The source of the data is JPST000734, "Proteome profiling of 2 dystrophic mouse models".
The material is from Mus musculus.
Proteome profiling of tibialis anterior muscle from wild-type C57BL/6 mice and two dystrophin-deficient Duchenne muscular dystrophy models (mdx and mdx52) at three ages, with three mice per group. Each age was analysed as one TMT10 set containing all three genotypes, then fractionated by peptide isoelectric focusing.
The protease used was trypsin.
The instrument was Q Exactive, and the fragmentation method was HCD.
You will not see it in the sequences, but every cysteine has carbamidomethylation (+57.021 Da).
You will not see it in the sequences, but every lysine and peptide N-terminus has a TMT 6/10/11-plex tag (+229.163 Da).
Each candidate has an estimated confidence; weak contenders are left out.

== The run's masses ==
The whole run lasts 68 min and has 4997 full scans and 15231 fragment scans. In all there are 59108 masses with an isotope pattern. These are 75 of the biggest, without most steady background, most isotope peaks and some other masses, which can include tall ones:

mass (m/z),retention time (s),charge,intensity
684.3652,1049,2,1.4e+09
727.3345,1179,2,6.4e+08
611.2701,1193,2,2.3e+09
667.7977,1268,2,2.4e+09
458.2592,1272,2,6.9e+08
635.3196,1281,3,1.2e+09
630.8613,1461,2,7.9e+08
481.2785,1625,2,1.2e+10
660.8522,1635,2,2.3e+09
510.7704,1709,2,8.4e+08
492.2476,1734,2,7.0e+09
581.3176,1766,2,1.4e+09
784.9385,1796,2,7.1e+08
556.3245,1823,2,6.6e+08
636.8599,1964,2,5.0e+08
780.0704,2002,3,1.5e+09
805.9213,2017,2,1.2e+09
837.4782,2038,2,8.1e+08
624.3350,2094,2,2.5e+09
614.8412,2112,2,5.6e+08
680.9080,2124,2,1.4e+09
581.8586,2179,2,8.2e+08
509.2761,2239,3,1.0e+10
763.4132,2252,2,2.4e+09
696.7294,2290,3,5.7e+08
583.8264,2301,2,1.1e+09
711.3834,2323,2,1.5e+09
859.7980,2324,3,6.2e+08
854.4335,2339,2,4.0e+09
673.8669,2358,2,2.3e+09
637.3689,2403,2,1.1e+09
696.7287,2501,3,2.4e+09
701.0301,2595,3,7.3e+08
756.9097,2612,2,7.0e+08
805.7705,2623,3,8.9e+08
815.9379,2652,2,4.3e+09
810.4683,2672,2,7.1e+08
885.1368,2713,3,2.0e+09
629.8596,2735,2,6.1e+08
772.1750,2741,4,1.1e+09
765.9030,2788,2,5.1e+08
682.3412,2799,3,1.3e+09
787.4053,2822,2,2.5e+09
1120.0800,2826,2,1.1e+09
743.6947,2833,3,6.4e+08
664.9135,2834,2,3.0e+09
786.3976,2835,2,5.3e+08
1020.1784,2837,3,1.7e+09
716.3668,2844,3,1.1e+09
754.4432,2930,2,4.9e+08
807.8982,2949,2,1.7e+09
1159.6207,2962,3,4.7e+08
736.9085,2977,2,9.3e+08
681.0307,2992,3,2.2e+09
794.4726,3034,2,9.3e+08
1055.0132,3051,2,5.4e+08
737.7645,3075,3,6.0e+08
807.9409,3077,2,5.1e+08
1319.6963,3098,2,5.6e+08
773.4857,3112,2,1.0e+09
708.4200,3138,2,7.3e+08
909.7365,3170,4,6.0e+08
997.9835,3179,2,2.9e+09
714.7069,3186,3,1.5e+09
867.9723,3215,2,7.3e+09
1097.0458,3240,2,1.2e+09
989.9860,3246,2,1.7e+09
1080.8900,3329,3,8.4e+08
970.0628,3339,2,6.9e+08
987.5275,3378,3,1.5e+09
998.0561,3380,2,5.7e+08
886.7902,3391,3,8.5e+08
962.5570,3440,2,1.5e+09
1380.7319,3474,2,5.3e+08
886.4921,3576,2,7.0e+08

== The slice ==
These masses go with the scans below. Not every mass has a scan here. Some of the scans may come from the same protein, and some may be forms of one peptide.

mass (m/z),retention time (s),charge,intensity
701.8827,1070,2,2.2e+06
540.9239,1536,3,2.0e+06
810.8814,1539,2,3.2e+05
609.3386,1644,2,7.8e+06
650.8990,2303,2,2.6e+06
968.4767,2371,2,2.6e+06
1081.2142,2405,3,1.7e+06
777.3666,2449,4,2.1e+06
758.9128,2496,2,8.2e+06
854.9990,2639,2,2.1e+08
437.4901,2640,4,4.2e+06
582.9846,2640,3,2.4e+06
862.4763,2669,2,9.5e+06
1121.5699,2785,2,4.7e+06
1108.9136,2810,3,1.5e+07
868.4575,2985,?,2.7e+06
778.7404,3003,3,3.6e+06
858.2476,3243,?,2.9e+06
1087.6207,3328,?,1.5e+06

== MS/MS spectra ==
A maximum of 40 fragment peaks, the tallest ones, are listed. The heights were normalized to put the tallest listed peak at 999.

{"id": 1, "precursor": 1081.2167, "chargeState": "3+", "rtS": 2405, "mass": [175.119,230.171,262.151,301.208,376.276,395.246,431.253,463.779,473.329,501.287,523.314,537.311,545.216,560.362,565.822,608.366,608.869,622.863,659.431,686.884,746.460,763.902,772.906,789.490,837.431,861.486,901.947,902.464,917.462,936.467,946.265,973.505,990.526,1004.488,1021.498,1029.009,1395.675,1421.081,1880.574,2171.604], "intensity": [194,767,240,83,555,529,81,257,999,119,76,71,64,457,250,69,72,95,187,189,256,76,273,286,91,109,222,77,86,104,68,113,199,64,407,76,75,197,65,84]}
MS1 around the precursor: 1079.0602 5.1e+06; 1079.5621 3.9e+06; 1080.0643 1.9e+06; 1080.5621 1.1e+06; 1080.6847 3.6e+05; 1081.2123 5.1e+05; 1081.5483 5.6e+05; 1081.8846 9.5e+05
Sequence: SKDHFGLEGDEESTM(ox)LEDSVSPK picked at isotope +1 (confidence 0.99)
Assignments: 230.17: tag ion | 376.28: y1 | 395.25: b3++ | 431.25: y6++ | 463.78: b4++ | 473.33: y2 | 537.31: b5++ | 560.36: y3 | 565.82: b6++ | 659.43: y4 | 686.88: b8++ | 746.46: y5 | 763.90: b10-H2O++ | 772.91: b10++ | 789.49: b3 | 837.43: b11++ | 861.49: y6 | 901.95: b12++ | 936.47: b13-H2O++ | 973.51: y7-NH3 | 990.53: y7

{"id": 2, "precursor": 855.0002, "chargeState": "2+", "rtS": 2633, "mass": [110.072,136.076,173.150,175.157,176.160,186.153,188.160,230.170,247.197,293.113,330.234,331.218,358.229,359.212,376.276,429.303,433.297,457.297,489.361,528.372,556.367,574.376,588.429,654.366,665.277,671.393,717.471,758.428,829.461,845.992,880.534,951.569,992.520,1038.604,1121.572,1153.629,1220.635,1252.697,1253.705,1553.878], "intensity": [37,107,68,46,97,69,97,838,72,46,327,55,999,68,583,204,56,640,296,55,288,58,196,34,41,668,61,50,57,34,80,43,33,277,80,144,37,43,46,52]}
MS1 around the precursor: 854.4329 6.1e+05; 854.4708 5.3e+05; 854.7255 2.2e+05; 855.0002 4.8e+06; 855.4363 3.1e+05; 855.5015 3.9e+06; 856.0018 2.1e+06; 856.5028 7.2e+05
Sequence: QVVDSAYEVIK (confidence 0.99)
Assignments: 136.08: imm. Y | 230.17: tag ion | 293.11: YE internal | 330.23: a1 | 358.23: b1 | 376.28: y1 | 429.30: a2 | 457.30: b2 | 489.36: y2 | 528.37: a3 | 556.37: b3 | 588.43: y3 | 654.37: b4-NH3 | 671.39: b4 | 717.47: y4 | 758.43: b5 | 829.46: b6 | 845.99: p-H2O++ | 880.53: y5 | 951.57: y6 | 992.52: b7 | 1038.60: y7 | 1121.57: b8 | 1153.63: y8 | 1220.64: b9 | 1252.70: y9 | 1253.71: y9 M+1

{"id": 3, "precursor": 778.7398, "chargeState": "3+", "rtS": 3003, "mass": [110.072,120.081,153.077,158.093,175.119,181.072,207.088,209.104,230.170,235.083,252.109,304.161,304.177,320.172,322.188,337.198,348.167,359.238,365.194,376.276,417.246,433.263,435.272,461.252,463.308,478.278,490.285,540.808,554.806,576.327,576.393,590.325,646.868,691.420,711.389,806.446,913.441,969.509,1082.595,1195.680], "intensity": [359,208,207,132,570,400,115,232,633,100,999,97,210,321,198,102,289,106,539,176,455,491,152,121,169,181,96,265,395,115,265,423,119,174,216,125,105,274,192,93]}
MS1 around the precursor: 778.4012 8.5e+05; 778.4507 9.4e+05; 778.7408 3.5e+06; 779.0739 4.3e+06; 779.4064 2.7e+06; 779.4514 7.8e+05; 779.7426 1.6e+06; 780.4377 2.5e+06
Sequence: YKDNEAIEFSFDLER (confidence 0.99)
Assignments: 120.08: imm. F | 158.09: y1-NH3 | 175.12: y1 | 230.17: tag ion | 304.16: y2 | 417.25: y3 | 433.26: b3++ | 490.29: b4++ | 554.81: b5++ | 590.33: b6++ | 646.87: b7++ | 711.39: b8++ | 913.44: y7

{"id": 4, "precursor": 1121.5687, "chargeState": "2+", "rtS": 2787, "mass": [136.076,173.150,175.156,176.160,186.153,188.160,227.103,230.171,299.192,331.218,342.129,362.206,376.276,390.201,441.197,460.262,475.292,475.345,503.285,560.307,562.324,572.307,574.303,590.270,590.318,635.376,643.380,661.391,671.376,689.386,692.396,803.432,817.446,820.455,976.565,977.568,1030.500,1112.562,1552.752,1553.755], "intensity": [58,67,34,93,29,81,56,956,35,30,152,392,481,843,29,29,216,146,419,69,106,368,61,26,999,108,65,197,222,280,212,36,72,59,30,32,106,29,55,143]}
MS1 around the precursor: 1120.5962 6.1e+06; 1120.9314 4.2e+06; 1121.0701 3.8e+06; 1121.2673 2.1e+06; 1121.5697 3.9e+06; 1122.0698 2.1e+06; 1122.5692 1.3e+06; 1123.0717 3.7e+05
Sequence: CISVPEDVYEQGCVK picked at isotope +1 (confidence 0.99)
Assignments: 136.08: imm. Y | 227.10: PE internal | 230.17: tag ion | 342.13: PED internal | 362.21: a1 | 376.28: y1 | 390.20: b1 | 441.20: VPED internal | 475.29: a2 | 475.35: y2 | 503.29: b2 | 562.32: a3 | 572.31: b3-H2O | 590.32: b3 | 635.38: y3 | 661.39: a4 | 671.38: b4-H2O | 689.39: b4 | 692.40: y4 | 803.43: y5-NH3 | 820.46: y5 | 1030.50: b7 | 1112.56: y7 | 1552.75: y11 | 1553.76: y11 M+1

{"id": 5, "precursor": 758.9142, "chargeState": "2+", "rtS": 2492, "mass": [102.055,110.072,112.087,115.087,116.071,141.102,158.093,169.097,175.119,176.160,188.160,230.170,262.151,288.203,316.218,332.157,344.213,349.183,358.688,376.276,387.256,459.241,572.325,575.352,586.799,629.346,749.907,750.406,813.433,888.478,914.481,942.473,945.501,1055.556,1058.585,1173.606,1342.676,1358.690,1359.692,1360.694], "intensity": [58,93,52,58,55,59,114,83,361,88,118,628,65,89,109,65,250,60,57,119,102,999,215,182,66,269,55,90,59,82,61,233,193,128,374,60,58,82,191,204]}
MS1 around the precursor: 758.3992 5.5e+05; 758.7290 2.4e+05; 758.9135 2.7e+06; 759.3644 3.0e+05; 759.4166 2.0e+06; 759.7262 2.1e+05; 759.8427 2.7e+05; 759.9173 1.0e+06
Sequence: NDLGPSELISSR (confidence 0.99)
Assignments: 102.06: imm. E | 112.09: imm. R-NH3 | 158.09: y1-NH3 | 175.12: y1 | 230.17: tag ion | 262.15: y2 | 316.22: a1 | 332.16: y3-NH3 | 344.21: b1 | 349.18: y3 | 459.24: b2 | 572.33: b3 | 575.35: y5 | 629.35: b4 | 749.91: p-H2O++ | 750.41: p-NH3++ | 813.43: b6 | 888.48: y8 | 914.48: a7 | 942.47: b7 | 945.50: y9 | 1055.56: b8 | 1058.59: y10 | 1173.61: y11

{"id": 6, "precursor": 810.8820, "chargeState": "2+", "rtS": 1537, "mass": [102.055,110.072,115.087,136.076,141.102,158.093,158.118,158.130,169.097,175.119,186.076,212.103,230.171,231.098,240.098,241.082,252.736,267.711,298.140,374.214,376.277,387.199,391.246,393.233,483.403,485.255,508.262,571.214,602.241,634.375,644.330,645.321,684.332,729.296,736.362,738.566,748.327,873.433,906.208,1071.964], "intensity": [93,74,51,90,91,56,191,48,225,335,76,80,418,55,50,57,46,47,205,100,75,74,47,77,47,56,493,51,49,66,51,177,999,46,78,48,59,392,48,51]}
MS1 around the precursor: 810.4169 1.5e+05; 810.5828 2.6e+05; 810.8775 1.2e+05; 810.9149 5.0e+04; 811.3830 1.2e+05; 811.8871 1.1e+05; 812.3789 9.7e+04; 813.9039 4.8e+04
Sequence: YDHLDPAEM(ox)ER (confidence 0.99)
Assignments: 102.06: imm. E | 110.07: imm. H | 136.08: imm. Y | 158.09: y1-NH3 | 175.12: y1 | 230.17: tag ion | 298.14: PAE internal | 387.20: y3-CH4SO | 393.23: b1 | 508.26: b2 | 645.32: b3 | 684.33: y6-CH4SO | 748.33: y6 | 873.43: b5

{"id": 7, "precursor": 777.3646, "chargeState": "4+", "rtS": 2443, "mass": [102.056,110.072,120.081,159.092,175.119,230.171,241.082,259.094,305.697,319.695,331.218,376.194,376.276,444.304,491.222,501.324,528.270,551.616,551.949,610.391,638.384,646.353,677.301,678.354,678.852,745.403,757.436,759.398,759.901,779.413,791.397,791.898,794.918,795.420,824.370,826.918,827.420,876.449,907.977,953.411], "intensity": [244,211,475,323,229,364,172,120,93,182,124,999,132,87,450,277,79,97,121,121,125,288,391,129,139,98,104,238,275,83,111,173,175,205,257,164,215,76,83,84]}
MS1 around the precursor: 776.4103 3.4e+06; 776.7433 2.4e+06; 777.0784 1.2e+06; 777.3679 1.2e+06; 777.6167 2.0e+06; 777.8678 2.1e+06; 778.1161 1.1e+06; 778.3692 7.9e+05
Sequence: TLGHM(ox)EGLRDPEAVGSEEEFWN(deam)GSGR (confidence 0.98)
Assignments: 102.06: imm. E | 110.07: imm. H | 120.08: imm. F | 159.09: imm. W | 175.12: y1 | 230.17: tag ion | 241.08: EE-H2O internal | 259.09: EE internal | 319.70: b4++ | 331.22: b1 | 376.19: y4 | 444.30: b2 | 491.22: y5 | 501.32: b3 | 551.62: b13+++ | 551.95: b13+++ M+1 | 610.39: a4 | 638.38: b4 | 677.30: y6 | 678.35: b10++ | 678.85: b10++ M+1 | 791.40: b12++ | 791.90: b12++ M+1 | 824.37: y7 | 826.92: b13++ | 827.42: b13++ M+1 | 876.45: b14++ | 953.41: y8

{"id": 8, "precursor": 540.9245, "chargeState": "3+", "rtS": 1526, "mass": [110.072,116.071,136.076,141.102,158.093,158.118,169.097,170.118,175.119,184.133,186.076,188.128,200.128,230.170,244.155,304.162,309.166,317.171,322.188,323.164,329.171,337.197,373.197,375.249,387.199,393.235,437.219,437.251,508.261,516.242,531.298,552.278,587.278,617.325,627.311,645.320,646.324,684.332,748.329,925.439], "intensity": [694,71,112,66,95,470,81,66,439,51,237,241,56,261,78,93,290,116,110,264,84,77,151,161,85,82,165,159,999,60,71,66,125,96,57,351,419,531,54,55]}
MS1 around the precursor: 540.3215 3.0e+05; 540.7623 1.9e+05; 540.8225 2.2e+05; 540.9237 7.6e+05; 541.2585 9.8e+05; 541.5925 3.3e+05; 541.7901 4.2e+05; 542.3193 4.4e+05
The same neutral mass as scan 6, in a different charge state and at about the same time. The peaks in common include that scan's b1, b2, b3, y1 and y6.
Sequence: YDHLDPAEM(ox)ER (confidence 0.99)
Assignments: 110.07: imm. H | 136.08: imm. Y | 141.10: PA-CO internal | 158.09: y1-NH3 | 169.10: PA internal | 175.12: y1 | 230.17: tag ion | 304.16: y2 | 323.16: b3++ | 387.20: y3-CH4SO | 393.24: b1 | 437.22: b5++ | 508.26: b2 | 516.24: y4-CH4SO | 587.28: y5-CH4SO | 617.33: a3 | 627.31: b3-H2O | 645.32: b3 | 684.33: y6-CH4SO | 748.33: y6

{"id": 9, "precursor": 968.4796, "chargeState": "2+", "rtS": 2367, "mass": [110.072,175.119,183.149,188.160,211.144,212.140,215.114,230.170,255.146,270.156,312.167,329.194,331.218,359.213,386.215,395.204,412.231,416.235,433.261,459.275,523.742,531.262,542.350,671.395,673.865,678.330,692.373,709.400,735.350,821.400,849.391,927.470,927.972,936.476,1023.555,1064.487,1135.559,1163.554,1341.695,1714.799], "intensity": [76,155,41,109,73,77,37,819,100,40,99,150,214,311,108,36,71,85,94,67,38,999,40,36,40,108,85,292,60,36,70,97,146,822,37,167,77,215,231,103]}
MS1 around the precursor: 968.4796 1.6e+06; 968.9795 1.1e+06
Sequence: EGDFGNGTGVPLSM(ox)GPR (confidence 0.99)
Assignments: 175.12: y1 | 183.15: PL-CO internal | 211.14: PL internal | 230.17: tag ion | 255.15: y2-NH3 | 312.17: y3-NH3 | 329.19: y3 | 331.22: a1 | 359.21: b1 | 412.23: y4-CH4SO | 416.24: b2 | 531.26: b3 | 678.33: b4 | 709.40: y7-CH4SO | 735.35: b5 | 821.40: a6 | 849.39: b6 | 936.48: p-CH4SO++ | 1023.56: y11-CH4SO | 1064.49: b9 | 1135.56: a10 | 1163.55: b10 | 1341.70: y14-CH4SO

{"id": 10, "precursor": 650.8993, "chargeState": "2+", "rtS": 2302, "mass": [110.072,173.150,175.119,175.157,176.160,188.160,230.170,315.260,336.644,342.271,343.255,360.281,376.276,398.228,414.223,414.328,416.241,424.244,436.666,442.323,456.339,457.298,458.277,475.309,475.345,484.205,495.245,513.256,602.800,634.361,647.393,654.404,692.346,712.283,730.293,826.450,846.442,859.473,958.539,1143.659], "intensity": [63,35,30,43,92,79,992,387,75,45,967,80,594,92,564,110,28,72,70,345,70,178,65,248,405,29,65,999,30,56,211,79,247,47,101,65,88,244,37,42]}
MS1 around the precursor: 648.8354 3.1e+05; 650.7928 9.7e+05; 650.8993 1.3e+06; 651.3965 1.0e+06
Sequence: LVPDGDVK (confidence 0.99)
Assignments: 230.17: tag ion | 315.26: a1 | 343.26: b1 | 376.28: y1 | 414.33: a2 | 442.32: b2 | 475.35: y2 | 484.21: PDGDV internal | 647.39: y4 | 654.40: b4 | 826.45: b6 | 859.47: y6 | 958.54: y7

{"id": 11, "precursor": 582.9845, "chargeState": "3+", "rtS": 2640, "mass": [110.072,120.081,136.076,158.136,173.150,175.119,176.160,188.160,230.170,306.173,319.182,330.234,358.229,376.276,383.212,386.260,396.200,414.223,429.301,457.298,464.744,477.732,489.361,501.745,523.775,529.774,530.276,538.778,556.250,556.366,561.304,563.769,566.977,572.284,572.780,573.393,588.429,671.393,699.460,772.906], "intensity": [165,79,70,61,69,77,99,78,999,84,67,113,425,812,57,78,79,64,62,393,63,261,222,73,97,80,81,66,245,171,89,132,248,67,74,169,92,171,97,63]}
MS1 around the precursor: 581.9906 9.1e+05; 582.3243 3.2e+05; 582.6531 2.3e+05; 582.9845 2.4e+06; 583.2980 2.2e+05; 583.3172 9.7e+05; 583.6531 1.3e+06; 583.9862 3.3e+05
Compared with scan 2, the neutral mass is about 37.95 Da heavier. Recurring here: that scan's b1, b2, b3, b4, y1, y2 and y3.
Sequence: QVVDSAYEVIK with a calcium ion in place of two protons (+37.947 Da) (unlocalised) (confidence 0.90)
Assignments: 136.08: imm. Y | 230.17: tag ion | 330.23: a1 | 358.23: b1 | 376.28: y1 | 429.30: a2 | 457.30: b2 | 489.36: y2 | 529.77: y7-H2O++ | 530.28: y7-H2O++ M+1 | 538.78: y7++ | 556.37: b3 | 588.43: y3 | 671.39: b4

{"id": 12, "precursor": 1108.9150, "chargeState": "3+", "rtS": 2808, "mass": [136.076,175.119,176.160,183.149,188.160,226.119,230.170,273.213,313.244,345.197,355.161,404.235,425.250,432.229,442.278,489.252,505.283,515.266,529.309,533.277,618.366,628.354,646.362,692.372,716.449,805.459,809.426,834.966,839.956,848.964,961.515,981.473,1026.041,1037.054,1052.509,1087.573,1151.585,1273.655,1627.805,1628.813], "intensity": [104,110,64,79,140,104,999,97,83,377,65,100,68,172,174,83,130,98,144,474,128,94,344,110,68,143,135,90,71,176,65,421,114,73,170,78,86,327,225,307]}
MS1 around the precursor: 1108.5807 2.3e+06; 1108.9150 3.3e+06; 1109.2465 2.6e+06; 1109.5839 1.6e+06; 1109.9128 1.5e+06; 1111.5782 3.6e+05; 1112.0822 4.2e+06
Sequence: DSTIYGDAVTSKPQEPQNELYSPLGR picked at isotope +1 (confidence 0.99)
Assignments: 136.08: imm. Y | 175.12: y1 | 226.12: PQ internal | 230.17: tag ion | 345.20: b1 | 355.16: PQE internal | 404.24: a2 | 425.25: y4-NH3 | 432.23: b2 | 442.28: y4 | 505.28: a3 | 515.27: b3-H2O | 529.31: y5 | 533.28: b3 | 618.37: a4 | 628.35: b4-H2O | 646.36: b4 | 692.37: y6 | 805.46: y7 | 809.43: b5 | 839.96: b12-H2O++ | 848.96: b12++ | 961.52: b14++ | 981.47: b7 | 1026.04: b15++ | 1052.51: b8 | 1151.59: b9 | 1273.66: y11 | 1627.81: y14 | 1628.81: y14 M+1

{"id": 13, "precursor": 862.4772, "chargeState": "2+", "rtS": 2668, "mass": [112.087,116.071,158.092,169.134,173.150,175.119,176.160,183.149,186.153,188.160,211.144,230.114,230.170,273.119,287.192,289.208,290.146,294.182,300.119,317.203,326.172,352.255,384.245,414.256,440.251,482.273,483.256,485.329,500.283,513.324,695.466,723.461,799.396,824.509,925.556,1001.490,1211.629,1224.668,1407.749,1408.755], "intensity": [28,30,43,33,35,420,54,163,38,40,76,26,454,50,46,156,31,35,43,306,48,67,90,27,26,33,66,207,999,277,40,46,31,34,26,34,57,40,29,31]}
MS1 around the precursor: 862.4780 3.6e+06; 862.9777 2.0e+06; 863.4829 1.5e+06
Sequence: SPVPITTPSDPIDR (confidence 0.99)
Assignments: 112.09: imm. R-NH3 | 158.09: y1-NH3 | 175.12: y1 | 183.15: PI-CO internal | 211.14: PI internal | 230.17: tag ion | 273.12: y2-NH3 | 289.21: a1 | 290.15: y2 | 294.18: PVP internal | 300.12: PSD internal | 317.20: b1 | 326.17: DPI internal | 414.26: b2 | 482.27: y4-H2O | 483.26: y4-NH3 | 485.33: a3 | 500.28: y4 | 513.32: b3 | 695.47: a5 | 723.46: b5 | 799.40: y7 | 824.51: b6 | 925.56: b7 | 1001.49: y9 | 1211.63: y11 | 1224.67: b10 | 1407.75: y13 | 1408.76: y13 M+1

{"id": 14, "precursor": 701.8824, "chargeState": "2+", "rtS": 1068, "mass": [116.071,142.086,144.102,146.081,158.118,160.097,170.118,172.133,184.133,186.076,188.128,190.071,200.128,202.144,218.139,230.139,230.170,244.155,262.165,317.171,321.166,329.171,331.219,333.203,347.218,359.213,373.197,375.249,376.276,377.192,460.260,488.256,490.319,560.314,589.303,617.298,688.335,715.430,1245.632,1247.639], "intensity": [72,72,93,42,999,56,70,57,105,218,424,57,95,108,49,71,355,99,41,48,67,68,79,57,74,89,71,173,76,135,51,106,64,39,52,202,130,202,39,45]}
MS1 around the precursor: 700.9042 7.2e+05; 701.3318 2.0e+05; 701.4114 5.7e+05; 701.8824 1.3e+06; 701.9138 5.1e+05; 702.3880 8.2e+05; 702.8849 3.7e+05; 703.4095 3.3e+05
Sequence: EEQ(deam)APQNK (confidence 0.99)
Assignments: 230.17: tag ion | 331.22: a1 | 359.21: b1 | 376.28: y1 | 460.26: a2 | 488.26: b2 | 490.32: y2 | 589.30: a3 | 617.30: b3 | 688.34: b4 | 715.43: y4

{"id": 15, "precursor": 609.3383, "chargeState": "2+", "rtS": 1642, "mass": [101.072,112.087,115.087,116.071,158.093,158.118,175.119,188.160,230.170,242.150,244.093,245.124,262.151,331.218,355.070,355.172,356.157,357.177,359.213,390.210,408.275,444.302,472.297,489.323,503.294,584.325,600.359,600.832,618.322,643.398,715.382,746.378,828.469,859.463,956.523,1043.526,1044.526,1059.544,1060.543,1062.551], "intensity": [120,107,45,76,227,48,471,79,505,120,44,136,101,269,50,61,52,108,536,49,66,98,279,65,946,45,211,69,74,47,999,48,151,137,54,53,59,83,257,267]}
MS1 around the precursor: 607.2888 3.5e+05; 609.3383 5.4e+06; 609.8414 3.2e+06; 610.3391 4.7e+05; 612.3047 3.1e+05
Sequence: EIQDLQSR (confidence 0.90) or ELQDIQSR (confidence 0.05)
The I/L forms fit the peaks equally well.
Assignments for the first candidate: 101.07: imm. Q | 112.09: imm. R-NH3 | 158.09: y1-NH3 | 175.12: y1 | 230.17: tag ion | 242.15: IQ internal | 244.09: QD internal | 245.12: y2-NH3 | 262.15: y2 | 331.22: a1 | 357.18: IQD internal | 359.21: b1 | 390.21: y3 | 444.30: a2 | 472.30: b2 | 503.29: y4 | 600.36: b3 | 618.32: y5 | 715.38: b4 | 746.38: y6 | 828.47: b5 | 859.46: y7 | 956.52: b6

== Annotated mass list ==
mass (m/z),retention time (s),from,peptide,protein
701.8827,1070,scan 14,EEQ(deam)APQNK,Ldha
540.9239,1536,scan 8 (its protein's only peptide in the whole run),YDHLDPAEM(ox)ER,Hspa4l (rests on one peptide)
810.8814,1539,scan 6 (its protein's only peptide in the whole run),YDHLDPAEM(ox)ER,Hspa4l (rests on one peptide)
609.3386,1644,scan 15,EIQDLQSR,Wnk1 (or a close relative)
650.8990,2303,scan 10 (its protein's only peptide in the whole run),LVPDGDVK,Sh3pxd2b (rests on one peptide)
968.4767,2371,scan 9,EGDFGNGTGVPLSM(ox)GPR,Igfn1
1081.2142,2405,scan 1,SKDHFGLEGDEESTM(ox)LEDSVSPK picked at isotope +1,Tln1
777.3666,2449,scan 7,TLGHM(ox)EGLRDPEAVGSEEEFWN(deam)GSGR,Igfn1
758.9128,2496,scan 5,NDLGPSELISSR,Igfn1
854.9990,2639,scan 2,QVVDSAYEVIK,Ldha
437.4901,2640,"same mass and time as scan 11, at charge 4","QVVDSAYEVIK, carrying a calcium ion in place of two protons (+37.947 Da) at an undetermined site",Ldha
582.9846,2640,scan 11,"QVVDSAYEVIK and a calcium ion in place of two protons (+37.947 Da), position not fixed by the fragments",Ldha
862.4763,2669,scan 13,SPVPITTPSDPIDR,Acacb
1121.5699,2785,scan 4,CISVPEDVYEQGCVK picked at isotope +1,Acacb
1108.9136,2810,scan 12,DSTIYGDAVTSKPQEPQNELYSPLGR picked at isotope +1,Igfn1
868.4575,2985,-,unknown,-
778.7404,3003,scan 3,YKDNEAIEFSFDLER,Wnk1
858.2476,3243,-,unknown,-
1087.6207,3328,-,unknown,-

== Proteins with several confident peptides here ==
- Scans 2, 11 and 14: 2 peptides of L-lactate dehydrogenase A chain (Ldha, P06151). These scans cover residues 15-22 and 233-243 of its 332 residues.
- Scans 3 and 15: 2 peptides of Serine/threonine-protein kinase WNK1 (Wnk1, P83741). These scans cover residues 516-530 and 2081-2088 of its 2377 residues. 1 of the peptides could also come from a close relative.
- Scans 4 and 13: 2 peptides of Acetyl-CoA carboxylase 2 (Acacb, E9Q4Z2). These scans cover residues 411-425 and 2009-2022 of its 2448 residues.
- Scans 5, 7, 9 and 12: 4 peptides of Immunoglobulin-like and fibronectin type III domain-containing protein 1 (Igfn1, Q3KNY0). These scans cover residues 1045-1070, 1274-1290, 1461-1472 and 1863-1888 of its 2849 residues.